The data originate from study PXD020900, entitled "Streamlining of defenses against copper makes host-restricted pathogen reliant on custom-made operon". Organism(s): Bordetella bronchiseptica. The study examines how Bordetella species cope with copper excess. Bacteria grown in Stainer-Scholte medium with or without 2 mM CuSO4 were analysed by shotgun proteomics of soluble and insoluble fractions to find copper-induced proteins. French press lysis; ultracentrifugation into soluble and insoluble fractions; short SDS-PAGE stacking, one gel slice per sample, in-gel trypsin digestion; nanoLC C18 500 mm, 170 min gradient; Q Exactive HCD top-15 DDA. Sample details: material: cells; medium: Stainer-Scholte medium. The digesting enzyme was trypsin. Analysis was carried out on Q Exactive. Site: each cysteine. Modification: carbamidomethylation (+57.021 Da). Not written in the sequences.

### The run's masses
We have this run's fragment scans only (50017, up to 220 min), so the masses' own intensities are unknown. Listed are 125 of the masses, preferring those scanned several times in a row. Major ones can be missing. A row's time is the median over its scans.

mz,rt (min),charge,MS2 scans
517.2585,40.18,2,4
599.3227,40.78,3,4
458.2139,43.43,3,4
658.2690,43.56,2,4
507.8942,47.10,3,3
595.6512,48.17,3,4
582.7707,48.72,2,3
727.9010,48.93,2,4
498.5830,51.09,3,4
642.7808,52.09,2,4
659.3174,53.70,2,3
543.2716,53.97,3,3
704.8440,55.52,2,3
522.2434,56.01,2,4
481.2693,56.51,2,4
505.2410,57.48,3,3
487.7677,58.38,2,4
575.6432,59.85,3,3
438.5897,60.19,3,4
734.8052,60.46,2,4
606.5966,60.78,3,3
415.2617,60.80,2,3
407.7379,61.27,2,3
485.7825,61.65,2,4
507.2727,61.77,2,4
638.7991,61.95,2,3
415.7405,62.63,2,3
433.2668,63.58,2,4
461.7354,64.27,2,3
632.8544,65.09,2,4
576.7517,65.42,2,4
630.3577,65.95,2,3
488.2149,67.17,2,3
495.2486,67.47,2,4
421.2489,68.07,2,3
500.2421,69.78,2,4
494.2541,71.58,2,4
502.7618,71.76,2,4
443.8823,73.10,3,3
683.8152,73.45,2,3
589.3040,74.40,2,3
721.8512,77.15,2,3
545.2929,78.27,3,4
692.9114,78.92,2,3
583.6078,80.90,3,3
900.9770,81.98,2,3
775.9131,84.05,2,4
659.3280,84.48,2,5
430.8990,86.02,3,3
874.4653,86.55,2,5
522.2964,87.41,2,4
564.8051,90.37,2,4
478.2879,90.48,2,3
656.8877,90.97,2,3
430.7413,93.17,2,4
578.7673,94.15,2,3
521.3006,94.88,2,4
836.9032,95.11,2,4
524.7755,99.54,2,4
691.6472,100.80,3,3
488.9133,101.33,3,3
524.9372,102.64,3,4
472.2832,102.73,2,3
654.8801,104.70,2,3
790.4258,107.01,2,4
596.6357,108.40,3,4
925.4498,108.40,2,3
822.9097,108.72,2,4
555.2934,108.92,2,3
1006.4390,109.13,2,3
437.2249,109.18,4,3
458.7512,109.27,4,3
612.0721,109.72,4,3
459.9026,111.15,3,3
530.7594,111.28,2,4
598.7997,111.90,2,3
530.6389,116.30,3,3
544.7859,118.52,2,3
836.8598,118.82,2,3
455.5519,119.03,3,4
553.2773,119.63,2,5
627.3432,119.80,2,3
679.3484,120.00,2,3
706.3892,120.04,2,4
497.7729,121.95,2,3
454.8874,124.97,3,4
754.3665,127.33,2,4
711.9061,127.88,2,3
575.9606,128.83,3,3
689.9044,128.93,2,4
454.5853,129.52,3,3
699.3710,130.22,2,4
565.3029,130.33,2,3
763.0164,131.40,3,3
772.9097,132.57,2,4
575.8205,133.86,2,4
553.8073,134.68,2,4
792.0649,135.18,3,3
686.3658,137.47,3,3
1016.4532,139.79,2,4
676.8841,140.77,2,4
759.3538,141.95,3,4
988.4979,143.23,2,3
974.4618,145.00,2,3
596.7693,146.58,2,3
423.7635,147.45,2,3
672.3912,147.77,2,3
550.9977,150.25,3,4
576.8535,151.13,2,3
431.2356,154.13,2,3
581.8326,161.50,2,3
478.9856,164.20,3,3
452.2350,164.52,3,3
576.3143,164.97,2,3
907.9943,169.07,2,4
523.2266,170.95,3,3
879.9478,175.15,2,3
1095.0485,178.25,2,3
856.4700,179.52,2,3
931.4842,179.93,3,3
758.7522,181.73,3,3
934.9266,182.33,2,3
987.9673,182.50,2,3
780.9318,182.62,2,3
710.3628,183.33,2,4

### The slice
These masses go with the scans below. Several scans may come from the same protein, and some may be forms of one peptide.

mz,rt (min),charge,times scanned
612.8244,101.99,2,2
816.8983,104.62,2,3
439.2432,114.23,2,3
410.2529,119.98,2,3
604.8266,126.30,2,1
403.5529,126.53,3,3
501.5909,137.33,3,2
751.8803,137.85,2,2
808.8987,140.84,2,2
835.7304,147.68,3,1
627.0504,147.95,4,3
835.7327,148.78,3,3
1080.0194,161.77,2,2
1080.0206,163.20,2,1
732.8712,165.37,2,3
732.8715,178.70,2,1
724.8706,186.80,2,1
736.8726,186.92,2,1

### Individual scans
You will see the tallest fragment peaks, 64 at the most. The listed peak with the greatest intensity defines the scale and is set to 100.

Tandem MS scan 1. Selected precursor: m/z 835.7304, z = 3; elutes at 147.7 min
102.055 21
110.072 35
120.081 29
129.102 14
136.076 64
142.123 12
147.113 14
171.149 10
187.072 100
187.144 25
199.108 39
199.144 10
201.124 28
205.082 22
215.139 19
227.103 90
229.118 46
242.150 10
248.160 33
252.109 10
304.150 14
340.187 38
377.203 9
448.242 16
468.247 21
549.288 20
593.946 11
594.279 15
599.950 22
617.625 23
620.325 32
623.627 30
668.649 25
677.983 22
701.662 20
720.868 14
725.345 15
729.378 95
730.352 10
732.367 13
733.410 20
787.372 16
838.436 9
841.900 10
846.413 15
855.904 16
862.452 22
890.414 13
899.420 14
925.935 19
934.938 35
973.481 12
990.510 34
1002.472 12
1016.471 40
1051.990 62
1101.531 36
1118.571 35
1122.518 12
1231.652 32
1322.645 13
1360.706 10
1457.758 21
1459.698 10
Peptide: FRVEAENFESIHNHSAYAVVEG
Probability correct: 98%
Ions assigned:
102.055 21 imm E
110.072 35 imm H
120.081 29 imm F
129.102 14 n/a
136.076 64 imm Y
142.123 12 n/a
147.113 14 n/a
171.149 10 n/a
187.072 100 y2-18
187.144 25 n/a
199.108 39 n/a
199.144 10 n/a
201.124 28 n/a
205.082 22 y2
215.139 19 n/a
227.103 90 n/a
229.118 46 n/a
242.150 10 n/a
248.160 33 n/a
252.109 10 n/a
304.150 14 y3
340.187 38 n/a
377.203 9 n/a
448.242 16 n/a
468.247 21 n/a
549.288 20 n/a
593.946 11 n/a
594.279 15 n/a
599.950 22 n/a
617.625 23 n/a
620.325 32 n/a
623.627 30 n/a
668.649 25 n/a
677.983 22 n/a
701.662 20 n/a
720.868 14 n/a
725.345 15 n/a
729.378 95 n/a
730.352 10 b12^2+
732.367 13 b6
733.410 20 n/a
787.372 16 b13^2+
838.436 9 n/a
841.900 10 n/a
846.413 15 b7
855.904 16 b14^2+
862.452 22 n/a
890.414 13 b15-18^2+
899.420 14 b15^2+
925.935 19 b16-18^2+
934.938 35 b16^2+
973.481 12 n/a
990.510 34 n/a
1002.472 12 n/a
1016.471 40 b17^2+
1051.990 62 b18^2+
1101.531 36 b19^2+
1118.571 35 n/a
1122.518 12 b9
1231.652 32 n/a
1322.645 13 b11
1360.706 10 n/a
1457.758 21 n/a
1459.698 10 b12
Probably mixed in: LTPELQQEIATAETK (2+, m/z 836.45): y1 147.113, b2 215.139, y2 248.160, y3 377.203, y4 448.242, y5 549.288, y6 620.325, y7 733.410, y8 862.452, y9 990.510, y10 1118.571, y11 1231.652, y13 1457.758

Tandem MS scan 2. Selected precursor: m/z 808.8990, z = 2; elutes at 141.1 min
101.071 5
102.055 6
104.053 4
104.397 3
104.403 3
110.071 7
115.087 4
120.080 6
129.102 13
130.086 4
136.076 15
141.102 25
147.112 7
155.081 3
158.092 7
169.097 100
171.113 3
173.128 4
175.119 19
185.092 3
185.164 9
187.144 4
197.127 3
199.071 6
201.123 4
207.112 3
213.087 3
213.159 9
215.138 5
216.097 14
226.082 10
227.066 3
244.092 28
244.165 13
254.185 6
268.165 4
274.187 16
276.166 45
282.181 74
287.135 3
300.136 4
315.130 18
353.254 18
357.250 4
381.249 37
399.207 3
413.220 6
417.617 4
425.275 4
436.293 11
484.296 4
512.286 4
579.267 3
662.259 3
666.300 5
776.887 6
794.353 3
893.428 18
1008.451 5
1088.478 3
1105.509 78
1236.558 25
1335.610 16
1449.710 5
Peptide: PAIVMPDVQSSTDTR
Probability correct: 99%
Ions assigned:
101.071 5 imm Q
102.055 6 n/a
104.053 4 imm M
104.397 3 n/a
104.403 3 n/a
110.071 7 n/a
115.087 4 n/a
120.080 6 n/a
129.102 13 n/a
130.086 4 n/a
136.076 15 n/a
141.102 25 a2
147.112 7 n/a
155.081 3 n/a
158.092 7 y1-17
169.097 100 b2
171.113 3 n/a
173.128 4 n/a
175.119 19 y1
185.092 3 internal PD-28
185.164 9 internal IV-28
187.144 4 n/a
197.127 3 n/a
199.071 6 n/a
201.123 4 n/a
207.112 3 n/a
213.087 3 internal PD
213.159 9 internal IV
215.138 5 n/a
216.097 14 internal QS
226.082 10 n/a
227.066 3 n/a
244.092 28 n/a
244.165 13 n/a
254.185 6 a3
268.165 4 n/a
274.187 16 n/a
276.166 45 y2
282.181 74 b3
287.135 3 n/a
300.136 4 n/a
315.130 18 n/a
353.254 18 a4
357.250 4 n/a
381.249 37 b4
399.207 3 n/a
413.220 6 n/a
417.617 4 n/a
425.275 4 n/a
436.293 11 n/a
484.296 4 a5
512.286 4 b5
579.267 3 y5
662.259 3 n/a
666.300 5 y6
776.887 6 n/a
794.353 3 y7
893.428 18 y8
1008.451 5 y9
1088.478 3 y10-17
1105.509 78 y10
1236.558 25 y11
1335.610 16 y12
1449.710 5 n/a

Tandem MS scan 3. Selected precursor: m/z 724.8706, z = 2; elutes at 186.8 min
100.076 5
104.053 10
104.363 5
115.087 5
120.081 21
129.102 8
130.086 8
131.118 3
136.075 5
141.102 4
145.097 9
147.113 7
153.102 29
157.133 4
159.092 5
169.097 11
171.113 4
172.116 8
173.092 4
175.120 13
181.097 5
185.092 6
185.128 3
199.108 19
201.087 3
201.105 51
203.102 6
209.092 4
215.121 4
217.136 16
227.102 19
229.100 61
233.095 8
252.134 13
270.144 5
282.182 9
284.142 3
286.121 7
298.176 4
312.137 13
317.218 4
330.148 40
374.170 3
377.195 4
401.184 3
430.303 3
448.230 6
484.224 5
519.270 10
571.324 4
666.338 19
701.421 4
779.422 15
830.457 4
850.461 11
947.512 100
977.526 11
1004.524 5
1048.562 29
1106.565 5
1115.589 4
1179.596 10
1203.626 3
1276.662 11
Peptide: ATPMTPALFAAMAR
Probability correct: 99%
Ions assigned:
100.076 5 n/a
104.053 10 imm M
104.363 5 n/a
115.087 5 n/a
120.081 21 imm F
129.102 8 n/a
130.086 8 n/a
131.118 3 n/a
136.075 5 n/a
141.102 4 internal PA-28
145.097 9 a2
147.113 7 n/a
153.102 29 n/a
157.133 4 internal AL-28
159.092 5 n/a
169.097 11 internal PA
171.113 4 internal TP-28
172.116 8 n/a
173.092 4 b2
175.120 13 y1
181.097 5 internal TP-18
185.092 6 n/a
185.128 3 internal AL
199.108 19 internal TP
201.087 3 n/a
201.105 51 internal PM-28
203.102 6 n/a
209.092 4 n/a
215.121 4 n/a
217.136 16 n/a
227.102 19 n/a
229.100 61 internal PM
233.095 8 internal MT
252.134 13 b3-18
270.144 5 b3
282.182 9 internal PAL
284.142 3 n/a
286.121 7 n/a
298.176 4 n/a
312.137 13 internal TPM-18
317.218 4 n/a
330.148 40 internal TPM
374.170 3 n/a
377.195 4 y3
401.184 3 b4
430.303 3 n/a
448.230 6 y4
484.224 5 b5-18
519.270 10 y5
571.324 4 internal PALFAA
666.338 19 y6
701.421 4 n/a
779.422 15 y7
830.457 4 n/a
850.461 11 y8
947.512 100 y9
977.526 11 n/a
1004.524 5 n/a
1048.562 29 y10
1106.565 5 n/a
1115.589 4 n/a
1179.596 10 y11
1203.626 3 n/a
1276.662 11 y12
Probably mixed in: MLPEFEEAALGLK (2+, m/z 724.38): y1 147.113, y3 317.218, y4 430.303, y7 701.421, y8 830.457, y9 977.526, y10 1106.565, y11 1203.626

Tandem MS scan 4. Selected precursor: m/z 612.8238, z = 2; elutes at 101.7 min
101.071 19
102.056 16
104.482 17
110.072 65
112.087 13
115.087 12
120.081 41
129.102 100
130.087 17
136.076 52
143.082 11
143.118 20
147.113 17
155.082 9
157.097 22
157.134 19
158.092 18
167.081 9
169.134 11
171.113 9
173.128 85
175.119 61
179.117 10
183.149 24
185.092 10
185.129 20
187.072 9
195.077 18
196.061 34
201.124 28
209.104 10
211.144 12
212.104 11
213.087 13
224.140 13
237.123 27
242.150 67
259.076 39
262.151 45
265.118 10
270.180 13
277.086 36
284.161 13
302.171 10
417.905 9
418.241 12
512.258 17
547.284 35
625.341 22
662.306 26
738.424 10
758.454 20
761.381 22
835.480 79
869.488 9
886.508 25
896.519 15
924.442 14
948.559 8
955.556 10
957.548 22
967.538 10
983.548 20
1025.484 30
Peptide: EM[Oxidation]LPLLHAER
Probability correct: 99%
Ions assigned:
101.071 19 n/a
102.056 16 a1
104.482 17 n/a
110.072 65 imm H
112.087 13 imm R-17
115.087 12 n/a
120.081 41 n/a
129.102 100 n/a
130.087 17 n/a
136.076 52 n/a
143.082 11 n/a
143.118 20 n/a
147.113 17 n/a
155.082 9 n/a
157.097 22 n/a
157.134 19 n/a
158.092 18 y1-17
167.081 9 n/a
169.134 11 n/a
171.113 9 n/a
173.128 85 n/a
175.119 61 y1
179.117 10 n/a
183.149 24 n/a
185.092 10 n/a
185.129 20 n/a
187.072 9 n/a
195.077 18 n/a
196.061 34 n/a
201.124 28 n/a
209.104 10 n/a
211.144 12 n/a
212.104 11 n/a
213.087 13 b2-64
224.140 13 n/a
237.123 27 n/a
242.150 67 n/a
259.076 39 b2-18
262.151 45 n/a
265.118 10 n/a
270.180 13 n/a
277.086 36 b2
284.161 13 n/a
302.171 10 n/a
417.905 9 n/a
418.241 12 y7^2+
512.258 17 y4
547.284 35 n/a
625.341 22 y5
662.306 26 n/a
738.424 10 y6
758.454 20 n/a
761.381 22 n/a
835.480 79 y7
869.488 9 n/a
886.508 25 n/a
896.519 15 n/a
924.442 14 n/a
948.559 8 y8
955.556 10 n/a
957.548 22 n/a
967.538 10 n/a
983.548 20 n/a
1025.484 30 n/a

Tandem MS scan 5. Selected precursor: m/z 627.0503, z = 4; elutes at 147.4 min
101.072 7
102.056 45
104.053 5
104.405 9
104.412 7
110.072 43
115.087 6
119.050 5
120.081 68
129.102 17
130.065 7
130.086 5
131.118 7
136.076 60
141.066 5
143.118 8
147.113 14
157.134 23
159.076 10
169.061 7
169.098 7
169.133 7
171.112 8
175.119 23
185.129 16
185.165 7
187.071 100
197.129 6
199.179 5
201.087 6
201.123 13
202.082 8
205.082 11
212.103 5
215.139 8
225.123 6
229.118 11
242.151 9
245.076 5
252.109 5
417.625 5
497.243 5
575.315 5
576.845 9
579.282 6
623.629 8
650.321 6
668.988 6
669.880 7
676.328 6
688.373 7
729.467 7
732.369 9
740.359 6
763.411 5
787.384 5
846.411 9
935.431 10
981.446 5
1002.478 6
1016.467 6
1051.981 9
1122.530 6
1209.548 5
The same neutral mass as scan 1, at another charge and at about the same time. Recurring here: scan 1's b6, b7, b9, b13^2+, b17^2+, b18^2+ and y2.
Peptide: FRVEAENFESIHNHSAYAVVEG
Probability correct: 90%
Ions assigned:
101.072 7 n/a
102.056 45 imm E
104.053 5 n/a
104.405 9 n/a
104.412 7 n/a
110.072 43 imm H
115.087 6 n/a
119.050 5 n/a
120.081 68 imm F
129.102 17 n/a
130.065 7 n/a
130.086 5 n/a
131.118 7 n/a
136.076 60 imm Y
141.066 5 internal SA-18
143.118 8 internal AV-28
147.113 14 n/a
157.134 23 n/a
159.076 10 internal SA
169.061 7 n/a
169.098 7 n/a
169.133 7 n/a
171.112 8 internal AV
175.119 23 n/a
185.129 16 n/a
185.165 7 n/a
187.071 100 y2-18
197.129 6 n/a
199.179 5 n/a
201.087 6 internal EA
201.123 13 internal SI
202.082 8 n/a
205.082 11 y2
212.103 5 n/a
215.139 8 n/a
225.123 6 n/a
229.118 11 internal VE
242.151 9 n/a
245.076 5 n/a
252.109 5 internal HN
417.625 5 n/a
497.243 5 b8^2+
575.315 5 n/a
576.845 9 n/a
579.282 6 n/a
623.629 8 b16^3+
650.321 6 n/a
668.988 6 n/a
669.880 7 n/a
676.328 6 n/a
688.373 7 n/a
729.467 7 n/a
732.369 9 b6
740.359 6 n/a
763.411 5 n/a
787.384 5 b13^2+
846.411 9 b7
935.431 10 n/a
981.446 5 n/a
1002.478 6 n/a
1016.467 6 b17^2+
1051.981 9 b18^2+
1122.530 6 b9
1209.548 5 b10

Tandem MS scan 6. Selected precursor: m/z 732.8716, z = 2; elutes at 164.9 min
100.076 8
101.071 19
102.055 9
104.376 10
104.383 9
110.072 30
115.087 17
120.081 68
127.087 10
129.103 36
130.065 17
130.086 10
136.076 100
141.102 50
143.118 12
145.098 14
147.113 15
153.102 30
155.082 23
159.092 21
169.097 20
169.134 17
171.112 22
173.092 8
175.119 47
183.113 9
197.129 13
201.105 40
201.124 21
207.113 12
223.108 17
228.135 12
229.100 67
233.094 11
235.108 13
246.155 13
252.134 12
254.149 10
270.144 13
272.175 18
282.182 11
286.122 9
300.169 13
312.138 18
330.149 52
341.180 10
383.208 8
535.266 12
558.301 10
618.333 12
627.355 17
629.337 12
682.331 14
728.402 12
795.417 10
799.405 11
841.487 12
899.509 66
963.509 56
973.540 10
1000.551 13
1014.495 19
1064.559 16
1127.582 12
Compared with scan 3, the neutral mass is about 16.00 Da heavier. Shared peaks include that scan's b2, b3 and y1. Moved by the same mass: scan 3's y5 to 535.266, y6 to 682.331, y7 to 795.417, y9 to 963.509, y10 to 1064.559.
Peptide: ATPMTPALFAAM[Oxidation]AR
Probability correct: 99%
Ions assigned:
100.076 8 n/a
101.071 19 n/a
102.055 9 n/a
104.376 10 n/a
104.383 9 n/a
110.072 30 n/a
115.087 17 n/a
120.081 68 imm F
127.087 10 n/a
129.103 36 n/a
130.065 17 n/a
130.086 10 n/a
136.076 100 n/a
141.102 50 n/a
143.118 12 n/a
145.098 14 a2
147.113 15 n/a
153.102 30 n/a
155.082 23 b2-18
159.092 21 n/a
169.097 20 n/a
169.134 17 n/a
171.112 22 n/a
173.092 8 b2
175.119 47 y1
183.113 9 n/a
197.129 13 n/a
201.105 40 n/a
201.124 21 n/a
207.113 12 n/a
223.108 17 n/a
228.135 12 n/a
229.100 67 n/a
233.094 11 n/a
235.108 13 n/a
246.155 13 y2
252.134 12 b3-18
254.149 10 n/a
270.144 13 b3
272.175 18 n/a
282.182 11 internal PAL
286.122 9 n/a
300.169 13 n/a
312.138 18 internal TPM-18
330.149 52 internal TPM
341.180 10 n/a
383.208 8 n/a
535.266 12 y5
558.301 10 n/a
618.333 12 y6-64
627.355 17 n/a
629.337 12 n/a
682.331 14 y6
728.402 12 n/a
795.417 10 y7
799.405 11 n/a
841.487 12 n/a
899.509 66 y9-64
963.509 56 y9
973.540 10 n/a
1000.551 13 y10-64
1014.495 19 n/a
1064.559 16 y10
1127.582 12 n/a

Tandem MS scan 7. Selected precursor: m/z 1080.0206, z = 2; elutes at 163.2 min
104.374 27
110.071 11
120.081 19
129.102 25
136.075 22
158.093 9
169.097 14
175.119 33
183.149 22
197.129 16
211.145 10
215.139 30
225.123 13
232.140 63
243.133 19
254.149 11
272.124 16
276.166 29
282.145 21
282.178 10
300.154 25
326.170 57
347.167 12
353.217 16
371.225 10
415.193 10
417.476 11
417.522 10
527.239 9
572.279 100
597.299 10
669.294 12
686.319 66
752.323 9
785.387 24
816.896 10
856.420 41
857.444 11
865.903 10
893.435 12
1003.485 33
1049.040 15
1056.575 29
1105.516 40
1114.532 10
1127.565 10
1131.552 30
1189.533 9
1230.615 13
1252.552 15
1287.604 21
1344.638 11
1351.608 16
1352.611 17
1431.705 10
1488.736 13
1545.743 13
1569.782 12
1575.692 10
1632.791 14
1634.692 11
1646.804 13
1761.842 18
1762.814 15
Relative to scan 2, this peptide measures about 542.24 Da heavier. Recurring here: scan 2's y1, y2, y8 and y10.
Peptide: NSPIDPAIVM[Oxidation]PDVQSSTDTR
Probability correct: 90%
Ions assigned:
104.374 27 n/a
110.071 11 n/a
120.081 19 n/a
129.102 25 n/a
136.075 22 n/a
158.093 9 y1-17
169.097 14 n/a
175.119 33 y1
183.149 22 n/a
197.129 16 n/a
211.145 10 n/a
215.139 30 n/a
225.123 13 n/a
232.140 63 n/a
243.133 19 n/a
254.149 11 n/a
272.124 16 n/a
276.166 29 y2
282.145 21 n/a
282.178 10 n/a
300.154 25 n/a
326.170 57 n/a
347.167 12 n/a
353.217 16 n/a
371.225 10 n/a
415.193 10 n/a
417.476 11 n/a
417.522 10 n/a
527.239 9 b5
572.279 100 n/a
597.299 10 n/a
669.294 12 n/a
686.319 66 n/a
752.323 9 n/a
785.387 24 n/a
816.896 10 y15^2+
856.420 41 n/a
857.444 11 n/a
865.903 10 y16-17^2+
893.435 12 y8
1003.485 33 n/a
1049.040 15 n/a
1056.575 29 n/a
1105.516 40 y10
1114.532 10 n/a
1127.565 10 n/a
1131.552 30 n/a
1189.533 9 n/a
1230.615 13 n/a
1252.552 15 y11
1287.604 21 n/a
1344.638 11 n/a
1351.608 16 y12
1352.611 17 y12 iso1
1431.705 10 n/a
1488.736 13 n/a
1545.743 13 n/a
1569.782 12 n/a
1575.692 10 n/a
1632.791 14 y15
1634.692 11 n/a
1646.804 13 n/a
1761.842 18 n/a
1762.814 15 n/a

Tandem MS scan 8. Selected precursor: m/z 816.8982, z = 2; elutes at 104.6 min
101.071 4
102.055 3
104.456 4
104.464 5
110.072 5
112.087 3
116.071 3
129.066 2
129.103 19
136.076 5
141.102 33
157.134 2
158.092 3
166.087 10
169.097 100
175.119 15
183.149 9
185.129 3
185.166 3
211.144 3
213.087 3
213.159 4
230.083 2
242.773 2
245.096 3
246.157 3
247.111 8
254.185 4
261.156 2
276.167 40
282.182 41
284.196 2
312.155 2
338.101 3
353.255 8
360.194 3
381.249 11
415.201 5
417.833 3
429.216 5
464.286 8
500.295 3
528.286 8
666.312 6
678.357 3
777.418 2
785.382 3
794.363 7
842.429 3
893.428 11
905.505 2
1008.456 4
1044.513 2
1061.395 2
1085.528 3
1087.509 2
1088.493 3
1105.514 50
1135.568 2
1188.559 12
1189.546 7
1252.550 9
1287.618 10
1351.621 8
Compared with scan 2, this peptide measures about 16.00 Da heavier. Shared peaks include that scan's b4, y1, y2, y6, y7, y8, y9 and y10. Shifted by that mass: that scan's b5 to 528.286, y11 to 1252.550, y12 to 1351.621.
Peptide: PAIVM[Oxidation]PDVQSSTDTR
Probability correct: 99%
Ions assigned:
101.071 4 imm Q
102.055 3 n/a
104.456 4 n/a
104.464 5 n/a
110.072 5 n/a
112.087 3 imm R-17
116.071 3 n/a
129.066 2 n/a
129.103 19 n/a
136.076 5 n/a
141.102 33 a2
157.134 2 internal AI-28
158.092 3 y1-17
166.087 10 n/a
169.097 100 b2
175.119 15 y1
183.149 9 n/a
185.129 3 internal AI
185.166 3 internal IV-28
211.144 3 n/a
213.087 3 internal PD
213.159 4 internal IV
230.083 2 n/a
242.773 2 n/a
245.096 3 internal M[Oxidation]P
246.157 3 n/a
247.111 8 internal VM[Oxidation]
254.185 4 a3
261.156 2 n/a
276.167 40 y2
282.182 41 b3
284.196 2 internal AIV
312.155 2 internal PDV
338.101 3 n/a
353.255 8 a4
360.194 3 internal IVM[Oxidation]
381.249 11 b4
415.201 5 n/a
417.833 3 n/a
429.216 5 n/a
464.286 8 b5-64
500.295 3 a5
528.286 8 b5
666.312 6 y6
678.357 3 n/a
777.418 2 n/a
785.382 3 n/a
794.363 7 y7
842.429 3 n/a
893.428 11 y8
905.505 2 n/a
1008.456 4 y9
1044.513 2 n/a
1061.395 2 n/a
1085.528 3 n/a
1087.509 2 y10-18
1088.493 3 y10-17
1105.514 50 y10
1135.568 2 n/a
1188.559 12 y11-64
1189.546 7 n/a
1252.550 9 y11
1287.618 10 y12-64
1351.621 8 y12

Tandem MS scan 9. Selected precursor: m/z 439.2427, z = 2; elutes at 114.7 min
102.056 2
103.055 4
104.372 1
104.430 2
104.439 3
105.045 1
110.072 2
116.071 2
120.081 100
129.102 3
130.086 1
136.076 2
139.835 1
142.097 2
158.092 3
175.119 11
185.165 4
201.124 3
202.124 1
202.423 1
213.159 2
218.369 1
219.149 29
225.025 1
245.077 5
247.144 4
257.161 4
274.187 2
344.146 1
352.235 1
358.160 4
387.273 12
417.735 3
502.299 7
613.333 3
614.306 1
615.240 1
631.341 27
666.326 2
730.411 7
Peptide: FVEDLVR
Probability correct: 99%
Ions assigned:
102.056 2 imm E
103.055 4 n/a
104.372 1 n/a
104.430 2 n/a
104.439 3 n/a
105.045 1 n/a
110.072 2 n/a
116.071 2 n/a
120.081 100 imm F
129.102 3 n/a
130.086 1 n/a
136.076 2 n/a
139.835 1 n/a
142.097 2 n/a
158.092 3 y1-17
175.119 11 y1
185.165 4 internal LV-28
201.124 3 n/a
202.124 1 n/a
202.423 1 n/a
213.159 2 internal LV
218.369 1 n/a
219.149 29 a2
225.025 1 n/a
245.077 5 internal ED
247.144 4 b2
257.161 4 y2-17
274.187 2 y2
344.146 1 internal VED
352.235 1 n/a
358.160 4 internal EDL
387.273 12 y3
417.735 3 n/a
502.299 7 y4
613.333 3 y5-18
614.306 1 n/a
615.240 1 n/a
631.341 27 y5
666.326 2 n/a
730.411 7 y6

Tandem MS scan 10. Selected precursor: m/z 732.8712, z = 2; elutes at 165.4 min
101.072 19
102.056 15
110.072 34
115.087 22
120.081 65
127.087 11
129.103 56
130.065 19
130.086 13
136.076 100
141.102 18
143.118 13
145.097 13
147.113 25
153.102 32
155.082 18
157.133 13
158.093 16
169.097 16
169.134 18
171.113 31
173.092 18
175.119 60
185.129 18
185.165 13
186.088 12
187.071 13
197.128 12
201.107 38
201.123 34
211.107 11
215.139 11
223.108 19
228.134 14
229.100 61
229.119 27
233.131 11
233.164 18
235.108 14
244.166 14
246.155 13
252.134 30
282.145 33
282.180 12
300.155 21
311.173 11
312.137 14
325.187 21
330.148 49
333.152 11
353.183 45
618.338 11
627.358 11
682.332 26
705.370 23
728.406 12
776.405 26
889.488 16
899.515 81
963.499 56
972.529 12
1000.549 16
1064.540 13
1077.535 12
Same precursor as scan 6. Recurring here: scan 6's b2, y1, y2, y6, y9 and y10.
Peptide: ATPMTPALFAAM[Oxidation]AR
Probability correct: 90%
Ions assigned:
101.072 19 n/a
102.056 15 n/a
110.072 34 n/a
115.087 22 n/a
120.081 65 imm F
127.087 11 n/a
129.103 56 n/a
130.065 19 n/a
130.086 13 n/a
136.076 100 n/a
141.102 18 n/a
143.118 13 n/a
145.097 13 a2
147.113 25 n/a
153.102 32 n/a
155.082 18 b2-18
157.133 13 n/a
158.093 16 y1-17
169.097 16 n/a
169.134 18 n/a
171.113 31 n/a
173.092 18 b2
175.119 60 y1
185.129 18 n/a
185.165 13 n/a
186.088 12 n/a
187.071 13 n/a
197.128 12 n/a
201.107 38 n/a
201.123 34 n/a
211.107 11 n/a
215.139 11 n/a
223.108 19 n/a
228.134 14 n/a
229.100 61 n/a
229.119 27 n/a
233.131 11 n/a
233.164 18 n/a
235.108 14 n/a
244.166 14 n/a
246.155 13 y2
252.134 30 b3-18
282.145 33 n/a
282.180 12 internal PAL
300.155 21 n/a
311.173 11 n/a
312.137 14 internal TPM-18
325.187 21 n/a
330.148 49 internal TPM
333.152 11 n/a
353.183 45 n/a
618.338 11 n/a
627.358 11 n/a
682.332 26 y6
705.370 23 n/a
728.406 12 n/a
776.405 26 n/a
889.488 16 n/a
899.515 81 n/a
963.499 56 y9
972.529 12 n/a
1000.549 16 y10-64
1064.540 13 y10
1077.535 12 n/a

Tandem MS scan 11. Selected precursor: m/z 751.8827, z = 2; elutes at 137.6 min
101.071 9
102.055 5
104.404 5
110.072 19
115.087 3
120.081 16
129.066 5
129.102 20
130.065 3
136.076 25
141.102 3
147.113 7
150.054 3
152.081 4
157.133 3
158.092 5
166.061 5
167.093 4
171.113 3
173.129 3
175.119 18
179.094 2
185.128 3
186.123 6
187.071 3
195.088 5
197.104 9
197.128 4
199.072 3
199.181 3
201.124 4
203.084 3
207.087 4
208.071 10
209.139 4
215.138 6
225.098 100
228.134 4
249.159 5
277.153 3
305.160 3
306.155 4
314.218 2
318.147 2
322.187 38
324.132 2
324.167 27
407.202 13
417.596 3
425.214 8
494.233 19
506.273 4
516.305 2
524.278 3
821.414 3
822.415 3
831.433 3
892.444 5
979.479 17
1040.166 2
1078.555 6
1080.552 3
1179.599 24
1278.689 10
Peptide: SHVTVSAIVDGDFR
Probability correct: 99%
Ions assigned:
101.071 9 n/a
102.055 5 n/a
104.404 5 n/a
110.072 19 imm H
115.087 3 n/a
120.081 16 imm F
129.066 5 n/a
129.102 20 n/a
130.065 3 n/a
136.076 25 n/a
141.102 3 n/a
147.113 7 n/a
150.054 3 n/a
152.081 4 n/a
157.133 3 internal AI-28
158.092 5 y1-17
166.061 5 n/a
167.093 4 n/a
171.113 3 n/a
173.129 3 internal VT-28
175.119 18 y1
179.094 2 n/a
185.128 3 internal AI
186.123 6 n/a
187.071 3 n/a
195.088 5 n/a
197.104 9 a2
197.128 4 n/a
199.072 3 n/a
199.181 3 n/a
201.124 4 internal VT
203.084 3 n/a
207.087 4 b2-18
208.071 10 n/a
209.139 4 n/a
215.138 6 n/a
225.098 100 b2
228.134 4 n/a
249.159 5 n/a
277.153 3 n/a
305.160 3 y2-17
306.155 4 b3-18
314.218 2 n/a
318.147 2 n/a
322.187 38 y2
324.132 2 n/a
324.167 27 b3
407.202 13 b4-18
417.596 3 n/a
425.214 8 b4
494.233 19 y4
506.273 4 b5-18
516.305 2 n/a
524.278 3 b5
821.414 3 y7
822.415 3 n/a
831.433 3 n/a
892.444 5 y8
979.479 17 y9
1040.166 2 n/a
1078.555 6 y10
1080.552 3 n/a
1179.599 24 y11
1278.689 10 n/a

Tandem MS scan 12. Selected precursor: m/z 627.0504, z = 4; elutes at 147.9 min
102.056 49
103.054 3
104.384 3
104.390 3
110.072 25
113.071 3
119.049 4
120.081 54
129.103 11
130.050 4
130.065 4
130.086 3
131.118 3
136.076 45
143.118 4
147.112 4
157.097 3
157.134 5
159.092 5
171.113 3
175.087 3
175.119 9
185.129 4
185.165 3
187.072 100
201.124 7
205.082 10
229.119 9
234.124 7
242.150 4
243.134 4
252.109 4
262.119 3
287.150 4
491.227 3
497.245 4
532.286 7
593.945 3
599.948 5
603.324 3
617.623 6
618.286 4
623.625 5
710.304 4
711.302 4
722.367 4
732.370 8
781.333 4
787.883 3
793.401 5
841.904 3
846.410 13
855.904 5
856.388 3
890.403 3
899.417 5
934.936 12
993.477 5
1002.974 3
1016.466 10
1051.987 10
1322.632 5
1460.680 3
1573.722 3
Same precursor as scan 5. The peaks in common include that scan's b6, b7, b8^2+, b16^3+, b17^2+, b18^2+ and y2.
Peptide: FRVEAENFESIHNHSAYAVVEG
Probability correct: 99%
Ions assigned:
102.056 49 imm E
103.054 3 n/a
104.384 3 n/a
104.390 3 n/a
110.072 25 imm H
113.071 3 n/a
119.049 4 n/a
120.081 54 imm F
129.103 11 n/a
130.050 4 n/a
130.065 4 n/a
130.086 3 n/a
131.118 3 n/a
136.076 45 imm Y
143.118 4 internal AV-28
147.112 4 n/a
157.097 3 n/a
157.134 5 n/a
159.092 5 n/a
171.113 3 internal AV
175.087 3 n/a
175.119 9 n/a
185.129 4 n/a
185.165 3 n/a
187.072 100 y2-18
201.124 7 internal SI
205.082 10 y2
229.119 9 internal VE
234.124 7 internal NF-28
242.150 4 n/a
243.134 4 n/a
252.109 4 internal HN
262.119 3 internal NF
287.150 4 b2-17
491.227 3 n/a
497.245 4 b8^2+
532.286 7 b4
593.945 3 n/a
599.948 5 b15^3+
603.324 3 b5
617.623 6 n/a
618.286 4 n/a
623.625 5 b16^3+
710.304 4 n/a
711.302 4 n/a
722.367 4 n/a
732.370 8 b6
781.333 4 n/a
787.883 3 n/a
793.401 5 n/a
841.904 3 n/a
846.410 13 b7
855.904 5 b14^2+
856.388 3 n/a
890.403 3 n/a
899.417 5 b15^2+
934.936 12 b16^2+
993.477 5 b8
1002.974 3 n/a
1016.466 10 b17^2+
1051.987 10 b18^2+
1322.632 5 b11
1460.680 3 n/a
1573.722 3 n/a

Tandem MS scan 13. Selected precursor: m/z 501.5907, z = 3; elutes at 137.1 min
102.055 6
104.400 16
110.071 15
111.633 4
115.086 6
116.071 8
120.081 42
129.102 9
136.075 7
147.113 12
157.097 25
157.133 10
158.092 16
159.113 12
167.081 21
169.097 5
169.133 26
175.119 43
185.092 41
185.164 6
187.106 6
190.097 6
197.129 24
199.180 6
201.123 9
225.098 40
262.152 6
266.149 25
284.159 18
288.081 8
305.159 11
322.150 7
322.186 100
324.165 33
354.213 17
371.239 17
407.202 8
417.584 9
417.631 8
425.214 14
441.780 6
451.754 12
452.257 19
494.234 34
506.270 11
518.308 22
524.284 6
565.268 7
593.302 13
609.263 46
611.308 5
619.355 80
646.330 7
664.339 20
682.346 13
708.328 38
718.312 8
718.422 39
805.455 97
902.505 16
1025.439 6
The same neutral mass as scan 11, at another charge. Recurring here: that scan's b2, b3, b4, b5, y1, y2 and y4.
Peptide: SHVTVSAIVDGDFR
Probability correct: 99%
Ions assigned:
102.055 6 n/a
104.400 16 n/a
110.071 15 imm H
111.633 4 n/a
115.086 6 n/a
116.071 8 n/a
120.081 42 imm F
129.102 9 n/a
136.075 7 n/a
147.113 12 n/a
157.097 25 n/a
157.133 10 n/a
158.092 16 y1-17
159.113 12 internal VS-28
167.081 21 n/a
169.097 5 internal VS-18
169.133 26 n/a
175.119 43 y1
185.092 41 n/a
185.164 6 n/a
187.106 6 internal VS
190.097 6 n/a
197.129 24 n/a
199.180 6 n/a
201.123 9 internal VT
225.098 40 b2
262.152 6 n/a
266.149 25 n/a
284.159 18 n/a
288.081 8 internal DGD
305.159 11 y2-17
322.150 7 n/a
322.186 100 y2
324.165 33 b3
354.213 17 n/a
371.239 17 n/a
407.202 8 b4-18
417.584 9 n/a
417.631 8 n/a
425.214 14 b4
441.780 6 n/a
451.754 12 n/a
452.257 19 n/a
494.234 34 y4
506.270 11 b5-18
518.308 22 n/a
524.284 6 b5
565.268 7 n/a
593.302 13 b6-18
609.263 46 y5
611.308 5 b6
619.355 80 n/a
646.330 7 n/a
664.339 20 b7-18
682.346 13 b7
708.328 38 y6
718.312 8 n/a
718.422 39 n/a
805.455 97 n/a
902.505 16 n/a
1025.439 6 n/a

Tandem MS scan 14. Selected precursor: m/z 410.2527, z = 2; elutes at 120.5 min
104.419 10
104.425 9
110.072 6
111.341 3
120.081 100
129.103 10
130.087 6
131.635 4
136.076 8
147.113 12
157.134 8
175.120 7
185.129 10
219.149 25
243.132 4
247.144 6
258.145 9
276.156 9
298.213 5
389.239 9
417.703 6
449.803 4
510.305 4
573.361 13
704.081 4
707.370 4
Peptide: FVALLEK
Probability correct: 98%
Ions assigned:
104.419 10 n/a
104.425 9 n/a
110.072 6 n/a
111.341 3 n/a
120.081 100 imm F
129.103 10 y1-18
130.087 6 y1-17
131.635 4 n/a
136.076 8 n/a
147.113 12 y1
157.134 8 internal AL-28
175.120 7 n/a
185.129 10 internal AL
219.149 25 a2
243.132 4 internal LE
247.144 6 b2
258.145 9 y2-18
276.156 9 y2
298.213 5 internal ALL
389.239 9 y3
417.703 6 n/a
449.803 4 n/a
510.305 4 n/a
573.361 13 y5
704.081 4 n/a
707.370 4 n/a

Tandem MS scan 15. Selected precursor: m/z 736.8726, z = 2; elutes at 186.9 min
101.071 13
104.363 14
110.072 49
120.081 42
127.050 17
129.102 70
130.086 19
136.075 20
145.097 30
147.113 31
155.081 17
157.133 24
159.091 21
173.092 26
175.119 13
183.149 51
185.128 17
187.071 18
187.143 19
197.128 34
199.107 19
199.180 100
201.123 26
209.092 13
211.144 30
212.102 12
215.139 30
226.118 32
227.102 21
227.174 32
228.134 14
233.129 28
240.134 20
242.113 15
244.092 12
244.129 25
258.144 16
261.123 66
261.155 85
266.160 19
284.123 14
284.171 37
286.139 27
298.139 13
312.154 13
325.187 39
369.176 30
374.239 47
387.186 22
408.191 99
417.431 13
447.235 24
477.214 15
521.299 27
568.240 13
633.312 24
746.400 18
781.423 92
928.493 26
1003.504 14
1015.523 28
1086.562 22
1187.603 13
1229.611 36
Peptide: GDITASFPYFINK
Probability correct: 99%
Ions assigned:
101.071 13 n/a
104.363 14 n/a
110.072 49 n/a
120.081 42 imm F
127.050 17 n/a
129.102 70 y1-18
130.086 19 y1-17
136.075 20 imm Y
145.097 30 n/a
147.113 31 y1
155.081 17 n/a
157.133 24 n/a
159.091 21 n/a
173.092 26 n/a
175.119 13 n/a
183.149 51 n/a
185.128 17 n/a
187.071 18 n/a
187.143 19 n/a
197.128 34 n/a
199.107 19 n/a
199.180 100 n/a
201.123 26 n/a
209.092 13 n/a
211.144 30 n/a
212.102 12 n/a
215.139 30 n/a
226.118 32 n/a
227.102 21 n/a
227.174 32 n/a
228.134 14 n/a
233.129 28 n/a
240.134 20 n/a
242.113 15 n/a
244.092 12 n/a
244.129 25 y2-17
258.144 16 a3
261.123 66 n/a
261.155 85 y2
266.160 19 n/a
284.123 14 n/a
284.171 37 n/a
286.139 27 b3
298.139 13 n/a
312.154 13 n/a
325.187 39 n/a
369.176 30 b4-18
374.239 47 y3
387.186 22 b4
408.191 99 internal FPY
417.431 13 n/a
447.235 24 n/a
477.214 15 n/a
521.299 27 n/a
568.240 13 n/a
633.312 24 n/a
746.400 18 n/a
781.423 92 y6
928.493 26 y7
1003.504 14 n/a
1015.523 28 y8
1086.562 22 y9
1187.603 13 y10
1229.611 36 n/a

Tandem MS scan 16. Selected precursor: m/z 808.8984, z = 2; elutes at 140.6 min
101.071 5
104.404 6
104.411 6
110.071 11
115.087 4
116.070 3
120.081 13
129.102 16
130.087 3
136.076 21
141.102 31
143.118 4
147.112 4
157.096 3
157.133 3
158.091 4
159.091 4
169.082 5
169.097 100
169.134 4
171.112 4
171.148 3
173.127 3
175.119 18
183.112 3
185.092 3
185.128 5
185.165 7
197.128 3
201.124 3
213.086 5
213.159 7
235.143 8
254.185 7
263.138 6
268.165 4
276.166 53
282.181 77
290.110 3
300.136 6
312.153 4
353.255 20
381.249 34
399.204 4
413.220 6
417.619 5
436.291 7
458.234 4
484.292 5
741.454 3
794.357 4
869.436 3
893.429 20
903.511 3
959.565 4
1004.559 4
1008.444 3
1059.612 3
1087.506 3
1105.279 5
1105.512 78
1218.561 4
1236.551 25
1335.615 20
The same precursor as scan 2. Recurring here: scan 2's b4, y1, y2, y7, y8, y10, y11 and y12.
Peptide: PAIVMPDVQSSTDTR
Probability correct: 99%
Ions assigned:
101.071 5 imm Q
104.404 6 n/a
104.411 6 n/a
110.071 11 n/a
115.087 4 n/a
116.070 3 n/a
120.081 13 n/a
129.102 16 n/a
130.087 3 n/a
136.076 21 n/a
141.102 31 a2
143.118 4 n/a
147.112 4 n/a
157.096 3 n/a
157.133 3 internal AI-28
158.091 4 y1-17
159.091 4 n/a
169.082 5 n/a
169.097 100 b2
169.134 4 n/a
171.112 4 n/a
171.148 3 n/a
173.127 3 n/a
175.119 18 y1
183.112 3 n/a
185.092 3 internal PD-28
185.128 5 internal AI
185.165 7 internal IV-28
197.128 3 n/a
201.124 3 n/a
213.086 5 internal PD
213.159 7 internal IV
235.143 8 n/a
254.185 7 a3
263.138 6 n/a
268.165 4 n/a
276.166 53 y2
282.181 77 b3
290.110 3 n/a
300.136 6 n/a
312.153 4 internal PDV
353.255 20 a4
381.249 34 b4
399.204 4 n/a
413.220 6 n/a
417.619 5 n/a
436.291 7 n/a
458.234 4 n/a
484.292 5 n/a
741.454 3 n/a
794.357 4 y7
869.436 3 n/a
893.429 20 y8
903.511 3 n/a
959.565 4 n/a
1004.559 4 n/a
1008.444 3 n/a
1059.612 3 n/a
1087.506 3 y10-18
1105.279 5 n/a
1105.512 78 y10
1218.561 4 n/a
1236.551 25 y11
1335.615 20 y12

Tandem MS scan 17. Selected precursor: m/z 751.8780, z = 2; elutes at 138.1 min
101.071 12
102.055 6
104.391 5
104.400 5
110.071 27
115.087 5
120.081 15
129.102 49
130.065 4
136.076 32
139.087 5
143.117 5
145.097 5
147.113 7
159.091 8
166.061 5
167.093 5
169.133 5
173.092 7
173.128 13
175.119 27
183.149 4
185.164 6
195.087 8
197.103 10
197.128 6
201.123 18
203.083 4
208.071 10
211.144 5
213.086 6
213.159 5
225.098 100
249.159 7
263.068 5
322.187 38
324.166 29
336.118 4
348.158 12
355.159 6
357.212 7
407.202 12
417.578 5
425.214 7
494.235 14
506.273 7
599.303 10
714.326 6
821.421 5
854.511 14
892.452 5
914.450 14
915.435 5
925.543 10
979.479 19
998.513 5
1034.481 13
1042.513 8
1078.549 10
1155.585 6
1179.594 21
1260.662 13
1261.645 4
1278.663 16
Same neutral mass as scan 13, at another charge. Recurring here: that scan's b2, b3, b4, y1, y2 and y4.
Peptide: SHVTVSAIVDGDFR
Probability correct: 90%
Ions assigned:
101.071 12 n/a
102.055 6 n/a
104.391 5 n/a
104.400 5 n/a
110.071 27 imm H
115.087 5 n/a
120.081 15 imm F
129.102 49 n/a
130.065 4 n/a
136.076 32 n/a
139.087 5 n/a
143.117 5 n/a
145.097 5 n/a
147.113 7 n/a
159.091 8 n/a
166.061 5 n/a
167.093 5 n/a
169.133 5 n/a
173.092 7 n/a
173.128 13 internal VT-28
175.119 27 y1
183.149 4 n/a
185.164 6 internal IV-28
195.087 8 n/a
197.103 10 a2
197.128 6 n/a
201.123 18 internal VT
203.083 4 n/a
208.071 10 n/a
211.144 5 n/a
213.086 6 n/a
213.159 5 internal IV
225.098 100 b2
249.159 7 n/a
263.068 5 n/a
322.187 38 y2
324.166 29 b3
336.118 4 n/a
348.158 12 n/a
355.159 6 n/a
357.212 7 n/a
407.202 12 b4-18
417.578 5 n/a
425.214 7 b4
494.235 14 y4
506.273 7 b5-18
599.303 10 n/a
714.326 6 n/a
821.421 5 y7
854.511 14 n/a
892.452 5 y8
914.450 14 n/a
915.435 5 n/a
925.543 10 n/a
979.479 19 y9
998.513 5 n/a
1034.481 13 n/a
1042.513 8 n/a
1078.549 10 y10
1155.585 6 n/a
1179.594 21 y11
1260.662 13 y12-18
1261.645 4 y12-17
1278.663 16 y12

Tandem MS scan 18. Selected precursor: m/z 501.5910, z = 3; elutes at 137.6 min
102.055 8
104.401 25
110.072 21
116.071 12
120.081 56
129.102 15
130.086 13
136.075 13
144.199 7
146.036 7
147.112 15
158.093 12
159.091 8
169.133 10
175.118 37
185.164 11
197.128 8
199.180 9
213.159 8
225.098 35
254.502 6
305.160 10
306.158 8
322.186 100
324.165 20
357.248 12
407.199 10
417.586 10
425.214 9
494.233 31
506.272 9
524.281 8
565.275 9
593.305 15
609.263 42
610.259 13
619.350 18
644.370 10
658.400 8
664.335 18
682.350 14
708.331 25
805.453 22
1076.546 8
Same neutral mass as scan 11, in a different charge state and at about the same time. The peaks in common include scan 11's b2, b3, b4, b5, y1, y2 and y4.
Peptide: SHVTVSAIVDGDFR
Probability correct: 99%
Ions assigned:
102.055 8 n/a
104.401 25 n/a
110.072 21 imm H
116.071 12 n/a
120.081 56 imm F
129.102 15 n/a
130.086 13 n/a
136.075 13 n/a
144.199 7 n/a
146.036 7 n/a
147.112 15 n/a
158.093 12 y1-17
159.091 8 n/a
169.133 10 n/a
175.118 37 y1
185.164 11 internal IV-28
197.128 8 n/a
199.180 9 n/a
213.159 8 internal IV
225.098 35 b2
254.502 6 n/a
305.160 10 y2-17
306.158 8 b6^2+
322.186 100 y2
324.165 20 b3
357.248 12 n/a
407.199 10 b4-18
417.586 10 n/a
425.214 9 b4
494.233 31 y4
506.272 9 b5-18
524.281 8 b5
565.275 9 n/a
593.305 15 b6-18
609.263 42 y5
610.259 13 n/a
619.350 18 n/a
644.370 10 n/a
658.400 8 n/a
664.335 18 b7-18
682.350 14 b7
708.331 25 y6
805.453 22 n/a
1076.546 8 n/a

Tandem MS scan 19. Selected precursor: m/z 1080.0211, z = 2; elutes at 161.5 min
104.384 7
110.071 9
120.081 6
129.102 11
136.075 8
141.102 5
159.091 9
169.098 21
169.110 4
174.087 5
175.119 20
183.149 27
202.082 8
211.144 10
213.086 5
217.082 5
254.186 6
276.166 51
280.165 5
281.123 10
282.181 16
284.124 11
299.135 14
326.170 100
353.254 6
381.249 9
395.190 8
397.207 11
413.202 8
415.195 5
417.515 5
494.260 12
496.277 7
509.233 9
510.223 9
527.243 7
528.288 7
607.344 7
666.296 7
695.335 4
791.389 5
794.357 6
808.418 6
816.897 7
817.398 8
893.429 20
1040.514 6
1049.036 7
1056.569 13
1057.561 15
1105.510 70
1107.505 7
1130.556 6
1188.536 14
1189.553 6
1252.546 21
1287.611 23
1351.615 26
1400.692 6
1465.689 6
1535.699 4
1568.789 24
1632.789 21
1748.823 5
Same precursor as scan 7, but 2 min earlier. Recurring here: scan 7's y1, y2, y8, y10, y11, y12, y15 and y15^2+.
Peptide: NSPIDPAIVM[Oxidation]PDVQSSTDTR
Probability correct: 99%
Ions assigned:
104.384 7 n/a
110.071 9 n/a
120.081 6 n/a
129.102 11 n/a
136.075 8 n/a
141.102 5 internal PA-28
159.091 9 n/a
169.098 21 internal PA
169.110 4 n/a
174.087 5 a2
175.119 20 y1
183.149 27 internal PI-28
202.082 8 b2
211.144 10 internal PI
213.086 5 internal DP
217.082 5 internal TD
254.186 6 n/a
276.166 51 y2
280.165 5 n/a
281.123 10 b3-18
282.181 16 internal PAI
284.124 11 internal DPA
299.135 14 b3
326.170 100 internal PID
353.254 6 n/a
381.249 9 internal PAIV
395.190 8 b4-17
397.207 11 internal IDPA
413.202 8 internal SPID
415.195 5 n/a
417.515 5 n/a
494.260 12 internal PIDPA
496.277 7 n/a
509.233 9 b5-18
510.223 9 b5-17
527.243 7 b5
528.288 7 n/a
607.344 7 internal PIDPAI
666.296 7 n/a
695.335 4 b7
791.389 5 b8-17
794.357 6 y7
808.418 6 b8
816.897 7 y15^2+
817.398 8 y15^2+ iso1
893.429 20 y8
1040.514 6 n/a
1049.036 7 n/a
1056.569 13 n/a
1057.561 15 n/a
1105.510 70 y10
1107.505 7 n/a
1130.556 6 n/a
1188.536 14 n/a
1189.553 6 n/a
1252.546 21 y11
1287.611 23 y12-64
1351.615 26 y12
1400.692 6 y13-64
1465.689 6 n/a
1535.699 4 n/a
1568.789 24 y15-64
1632.789 21 y15
1748.823 5 n/a

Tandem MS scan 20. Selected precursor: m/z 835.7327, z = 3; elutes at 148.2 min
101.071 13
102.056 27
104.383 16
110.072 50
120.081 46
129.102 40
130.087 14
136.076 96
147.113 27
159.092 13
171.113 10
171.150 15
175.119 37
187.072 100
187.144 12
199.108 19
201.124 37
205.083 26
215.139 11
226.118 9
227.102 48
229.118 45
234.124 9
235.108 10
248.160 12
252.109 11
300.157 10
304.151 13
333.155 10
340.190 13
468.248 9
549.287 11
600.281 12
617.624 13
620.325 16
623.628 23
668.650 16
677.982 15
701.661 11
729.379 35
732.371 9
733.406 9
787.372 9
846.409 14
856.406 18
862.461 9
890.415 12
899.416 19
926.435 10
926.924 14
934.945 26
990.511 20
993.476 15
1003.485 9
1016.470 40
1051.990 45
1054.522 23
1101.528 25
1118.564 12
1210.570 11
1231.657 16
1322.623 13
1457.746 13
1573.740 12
Same neutral mass as scan 12, in a different charge state and at about the same time. Recurring here: that scan's b7, b8, b11, b15^2+, b16^2+, b17^2+, b18^2+ and y2.
Peptide: FRVEAENFESIHNHSAYAVVEG
Probability correct: 98%
Ions assigned:
101.071 13 n/a
102.056 27 imm E
104.383 16 n/a
110.072 50 imm H
120.081 46 imm F
129.102 40 n/a
130.087 14 n/a
136.076 96 imm Y
147.113 27 n/a
159.092 13 n/a
171.113 10 internal AV
171.150 15 n/a
175.119 37 n/a
187.072 100 y2-18
187.144 12 n/a
199.108 19 n/a
201.124 37 internal SI
205.083 26 y2
215.139 11 n/a
226.118 9 n/a
227.102 48 n/a
229.118 45 internal VE
234.124 9 n/a
235.108 10 internal AY
248.160 12 n/a
252.109 11 internal HN
300.157 10 internal VEA
304.151 13 y3
333.155 10 n/a
340.190 13 n/a
468.248 9 n/a
549.287 11 n/a
600.281 12 n/a
617.624 13 n/a
620.325 16 n/a
623.628 23 n/a
668.650 16 n/a
677.982 15 n/a
701.661 11 n/a
729.379 35 n/a
732.371 9 b6
733.406 9 n/a
787.372 9 b13^2+
846.409 14 b7
856.406 18 n/a
862.461 9 n/a
890.415 12 b15-18^2+
899.416 19 b15^2+
926.435 10 b16-17^2+
926.924 14 n/a
934.945 26 b16^2+
990.511 20 n/a
993.476 15 b8
1003.485 9 n/a
1016.470 40 b17^2+
1051.990 45 b18^2+
1054.522 23 n/a
1101.528 25 b19^2+
1118.564 12 n/a
1210.570 11 n/a
1231.657 16 n/a
1322.623 13 b11
1457.746 13 n/a
1573.740 12 b13

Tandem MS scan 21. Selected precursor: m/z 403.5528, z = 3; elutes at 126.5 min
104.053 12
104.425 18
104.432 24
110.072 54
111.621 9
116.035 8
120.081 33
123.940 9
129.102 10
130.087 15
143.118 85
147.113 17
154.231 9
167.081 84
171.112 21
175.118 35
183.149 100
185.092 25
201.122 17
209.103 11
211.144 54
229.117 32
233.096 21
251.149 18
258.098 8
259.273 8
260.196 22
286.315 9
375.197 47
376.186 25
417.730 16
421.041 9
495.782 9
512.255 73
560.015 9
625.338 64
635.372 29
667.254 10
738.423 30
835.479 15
Against scan 4, the neutral mass is about 16.00 Da lighter. The peaks in common include scan 4's y1, y4, y5, y6 and y7.
Peptide: EMLPLLHAER
Probability correct: 99%
Ions assigned:
104.053 12 imm M
104.425 18 n/a
104.432 24 n/a
110.072 54 imm H
111.621 9 n/a
116.035 8 n/a
120.081 33 n/a
123.940 9 n/a
129.102 10 n/a
130.087 15 n/a
143.118 85 n/a
147.113 17 n/a
154.231 9 n/a
167.081 84 n/a
171.112 21 n/a
175.118 35 y1
183.149 100 n/a
185.092 25 n/a
201.122 17 n/a
209.103 11 n/a
211.144 54 n/a
229.117 32 n/a
233.096 21 a2
251.149 18 n/a
258.098 8 n/a
259.273 8 n/a
260.196 22 n/a
286.315 9 n/a
375.197 47 y3
376.186 25 n/a
417.730 16 b7^2+
421.041 9 n/a
495.782 9 n/a
512.255 73 y4
560.015 9 n/a
625.338 64 y5
635.372 29 n/a
667.254 10 n/a
738.423 30 y6
835.479 15 y7

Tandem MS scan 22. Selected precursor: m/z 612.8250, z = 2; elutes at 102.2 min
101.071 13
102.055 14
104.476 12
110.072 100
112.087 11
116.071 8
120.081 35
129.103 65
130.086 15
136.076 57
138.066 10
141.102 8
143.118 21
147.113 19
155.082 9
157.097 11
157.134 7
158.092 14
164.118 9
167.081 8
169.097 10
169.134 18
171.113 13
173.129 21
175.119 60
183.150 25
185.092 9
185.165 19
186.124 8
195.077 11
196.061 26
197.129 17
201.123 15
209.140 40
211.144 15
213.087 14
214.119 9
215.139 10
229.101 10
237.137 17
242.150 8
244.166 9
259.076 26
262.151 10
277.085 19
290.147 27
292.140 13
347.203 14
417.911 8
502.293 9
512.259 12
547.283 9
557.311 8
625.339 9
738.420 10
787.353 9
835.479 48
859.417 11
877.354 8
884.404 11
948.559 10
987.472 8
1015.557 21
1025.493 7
Same precursor as scan 4. Shared peaks include scan 4's b2, y1, y4, y5, y6, y7 and y8.
Peptide: EM[Oxidation]LPLLHAER
Probability correct: 99%
Ions assigned:
101.071 13 n/a
102.055 14 a1
104.476 12 n/a
110.072 100 imm H
112.087 11 imm R-17
116.071 8 n/a
120.081 35 n/a
129.103 65 n/a
130.086 15 n/a
136.076 57 n/a
138.066 10 n/a
141.102 8 n/a
143.118 21 n/a
147.113 19 n/a
155.082 9 n/a
157.097 11 n/a
157.134 7 n/a
158.092 14 y1-17
164.118 9 n/a
167.081 8 n/a
169.097 10 n/a
169.134 18 n/a
171.113 13 n/a
173.129 21 n/a
175.119 60 y1
183.150 25 n/a
185.092 9 n/a
185.165 19 n/a
186.124 8 n/a
195.077 11 n/a
196.061 26 n/a
197.129 17 n/a
201.123 15 n/a
209.140 40 n/a
211.144 15 n/a
213.087 14 b2-64
214.119 9 n/a
215.139 10 n/a
229.101 10 n/a
237.137 17 n/a
242.150 8 n/a
244.166 9 n/a
259.076 26 b2-18
262.151 10 n/a
277.085 19 b2
290.147 27 n/a
292.140 13 n/a
347.203 14 n/a
417.911 8 n/a
502.293 9 n/a
512.259 12 y4
547.283 9 n/a
557.311 8 n/a
625.339 9 y5
738.420 10 y6
787.353 9 n/a
835.479 48 y7
859.417 11 n/a
877.354 8 n/a
884.404 11 n/a
948.559 10 y8
987.472 8 n/a
1015.557 21 n/a
1025.493 7 n/a

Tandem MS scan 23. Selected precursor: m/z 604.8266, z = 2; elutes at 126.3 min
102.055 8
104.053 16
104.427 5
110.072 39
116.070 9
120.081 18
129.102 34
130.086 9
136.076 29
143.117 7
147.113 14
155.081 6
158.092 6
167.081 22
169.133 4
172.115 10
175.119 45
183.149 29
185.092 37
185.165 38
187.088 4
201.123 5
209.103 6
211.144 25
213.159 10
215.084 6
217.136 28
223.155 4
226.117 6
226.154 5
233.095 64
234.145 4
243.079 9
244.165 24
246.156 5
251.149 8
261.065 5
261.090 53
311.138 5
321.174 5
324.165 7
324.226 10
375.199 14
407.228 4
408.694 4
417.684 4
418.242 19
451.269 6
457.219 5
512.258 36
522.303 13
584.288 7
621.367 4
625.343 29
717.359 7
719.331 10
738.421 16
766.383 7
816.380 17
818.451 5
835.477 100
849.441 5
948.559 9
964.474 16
Same neutral mass as scan 21, at another charge and at about the same time. Shared peaks include scan 21's y1, y3, y4, y5, y6 and y7.
Peptide: EMLPLLHAER
Probability correct: 99%
Ions assigned:
102.055 8 a1
104.053 16 imm M
104.427 5 n/a
110.072 39 imm H
116.070 9 n/a
120.081 18 n/a
129.102 34 n/a
130.086 9 n/a
136.076 29 n/a
143.117 7 n/a
147.113 14 n/a
155.081 6 n/a
158.092 6 y1-17
167.081 22 n/a
169.133 4 n/a
172.115 10 n/a
175.119 45 y1
183.149 29 internal LP-28
185.092 37 n/a
185.165 38 n/a
187.088 4 n/a
201.123 5 n/a
209.103 6 internal HA
211.144 25 internal LP
213.159 10 n/a
215.084 6 n/a
217.136 28 n/a
223.155 4 internal LH-28
226.117 6 n/a
226.154 5 n/a
233.095 64 a2
234.145 4 n/a
243.079 9 b2-18
244.165 24 n/a
246.156 5 n/a
251.149 8 internal LH
261.065 5 n/a
261.090 53 b2
311.138 5 n/a
321.174 5 n/a
324.165 7 n/a
324.226 10 internal LPL
375.199 14 y3
407.228 4 n/a
408.694 4 n/a
417.684 4 n/a
418.242 19 y7^2+
451.269 6 n/a
457.219 5 n/a
512.258 36 y4
522.303 13 n/a
584.288 7 n/a
621.367 4 n/a
625.343 29 y5
717.359 7 n/a
719.331 10 n/a
738.421 16 y6
766.383 7 n/a
816.380 17 n/a
818.451 5 y7-17
835.477 100 y7
849.441 5 n/a
948.559 9 y8
964.474 16 n/a

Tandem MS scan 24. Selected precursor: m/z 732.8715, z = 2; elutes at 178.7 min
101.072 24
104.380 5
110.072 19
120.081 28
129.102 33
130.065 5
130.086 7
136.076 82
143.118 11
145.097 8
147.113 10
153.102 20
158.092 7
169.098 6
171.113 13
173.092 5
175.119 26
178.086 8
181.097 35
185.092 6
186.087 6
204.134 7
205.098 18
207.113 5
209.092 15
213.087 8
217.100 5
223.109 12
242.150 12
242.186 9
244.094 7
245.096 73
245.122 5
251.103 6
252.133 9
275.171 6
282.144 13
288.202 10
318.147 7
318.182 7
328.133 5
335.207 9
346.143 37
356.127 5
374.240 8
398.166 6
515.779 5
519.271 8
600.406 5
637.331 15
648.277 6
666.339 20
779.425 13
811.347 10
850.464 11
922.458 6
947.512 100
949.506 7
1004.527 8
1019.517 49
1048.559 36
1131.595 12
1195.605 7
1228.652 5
Compared with scan 3, this peptide measures about 16.00 Da heavier. Recurring here: that scan's b2, y1, y5, y6, y7, y8, y9 and y10. Shifted by that mass: that scan's y11 to 1195.605.
Peptide: ATPM[Oxidation]TPALFAAMAR
Probability correct: 99%
Ions assigned:
101.072 24 n/a
104.380 5 n/a
110.072 19 n/a
120.081 28 imm F
129.102 33 n/a
130.065 5 n/a
130.086 7 n/a
136.076 82 n/a
143.118 11 n/a
145.097 8 a2
147.113 10 n/a
153.102 20 n/a
158.092 7 y1-17
169.098 6 n/a
171.113 13 n/a
173.092 5 b2
175.119 26 y1
178.086 8 n/a
181.097 35 n/a
185.092 6 n/a
186.087 6 n/a
204.134 7 n/a
205.098 18 n/a
207.113 5 n/a
209.092 15 n/a
213.087 8 n/a
217.100 5 n/a
223.109 12 n/a
242.150 12 a3
242.186 9 n/a
244.094 7 n/a
245.096 73 n/a
245.122 5 n/a
251.103 6 n/a
252.133 9 b3-18
275.171 6 n/a
282.144 13 n/a
288.202 10 n/a
318.147 7 n/a
318.182 7 n/a
328.133 5 internal TPM[Oxidation]-18
335.207 9 n/a
346.143 37 internal TPM[Oxidation]
356.127 5 n/a
374.240 8 n/a
398.166 6 n/a
515.779 5 y10-18^2+
519.271 8 y5
600.406 5 n/a
637.331 15 n/a
648.277 6 n/a
666.339 20 y6
779.425 13 y7
811.347 10 n/a
850.464 11 y8
922.458 6 n/a
947.512 100 y9
949.506 7 n/a
1004.527 8 n/a
1019.517 49 n/a
1048.559 36 y10
1131.595 12 y11-64
1195.605 7 y11
1228.652 5 y12-64
Probably mixed in: AFYHEYYQPDNAVLIVAGK (3+, m/z 733.37): y1 147.113, y2 204.134, y3 275.171, y4 374.240, y6 600.406, b5 648.277, b6 811.347

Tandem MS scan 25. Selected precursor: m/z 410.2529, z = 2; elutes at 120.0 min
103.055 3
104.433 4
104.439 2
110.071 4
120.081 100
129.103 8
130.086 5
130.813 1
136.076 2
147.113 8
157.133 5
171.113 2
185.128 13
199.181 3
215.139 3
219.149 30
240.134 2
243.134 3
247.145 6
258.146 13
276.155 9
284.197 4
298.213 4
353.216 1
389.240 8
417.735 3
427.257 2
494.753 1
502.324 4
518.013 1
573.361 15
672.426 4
The same precursor as scan 14. Shared peaks include that scan's b2, y1, y2, y3 and y5.
Peptide: FVALLEK
Probability correct: 99%
Ions assigned:
103.055 3 n/a
104.433 4 n/a
104.439 2 n/a
110.071 4 n/a
120.081 100 imm F
129.103 8 y1-18
130.086 5 y1-17
130.813 1 n/a
136.076 2 n/a
147.113 8 y1
157.133 5 internal AL-28
171.113 2 internal VA
185.128 13 internal AL
199.181 3 n/a
215.139 3 internal LE-28
219.149 30 a2
240.134 2 n/a
243.134 3 internal LE
247.145 6 b2
258.146 13 y2-18
276.155 9 y2
284.197 4 internal VAL
298.213 4 internal ALL
353.216 1 n/a
389.240 8 y3
417.735 3 n/a
427.257 2 internal ALLE
494.753 1 n/a
502.324 4 y4
518.013 1 n/a
573.361 15 y5
672.426 4 y6

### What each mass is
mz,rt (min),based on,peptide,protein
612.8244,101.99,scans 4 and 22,EM[Oxidation]LPLLHAER,folE2
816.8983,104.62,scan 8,PAIVM[Oxidation]PDVQSSTDTR,folE2
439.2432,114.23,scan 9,FVEDLVR,folE2
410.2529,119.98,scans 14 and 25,FVALLEK,folE2
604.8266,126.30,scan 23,EMLPLLHAER,folE2
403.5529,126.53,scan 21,EMLPLLHAER,folE2
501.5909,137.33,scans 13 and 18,SHVTVSAIVDGDFR,folE2
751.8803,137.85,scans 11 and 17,SHVTVSAIVDGDFR,folE2
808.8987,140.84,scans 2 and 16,PAIVMPDVQSSTDTR,folE2
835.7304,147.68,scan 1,FRVEAENFESIHNHSAYAVVEG,folE2
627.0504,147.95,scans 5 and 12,FRVEAENFESIHNHSAYAVVEG,folE2
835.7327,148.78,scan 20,FRVEAENFESIHNHSAYAVVEG,folE2
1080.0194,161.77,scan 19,NSPIDPAIVM[Oxidation]PDVQSSTDTR,folE2
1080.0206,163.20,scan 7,NSPIDPAIVM[Oxidation]PDVQSSTDTR,folE2
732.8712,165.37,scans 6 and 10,ATPMTPALFAAM[Oxidation]AR,folE2
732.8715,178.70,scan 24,ATPM[Oxidation]TPALFAAMAR,folE2
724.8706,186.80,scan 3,ATPMTPALFAAMAR,folE2
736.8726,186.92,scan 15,GDITASFPYFINK,folE2

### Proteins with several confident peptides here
- Scans 1, 2, 3, 4, 5, 6, 7, 8, 9, 10, 11, 12, 13, 14, 15, 16, 17, 18, 19, 20, 21, 22, 23, 24 and 25: 9 peptides of GTP cyclohydrolase FolE2 (folE2, Q7WL36). These scans cover residues 2-21, 71-77, 80-116, 172-185, 223-229 and 244-265 of its 265 residues.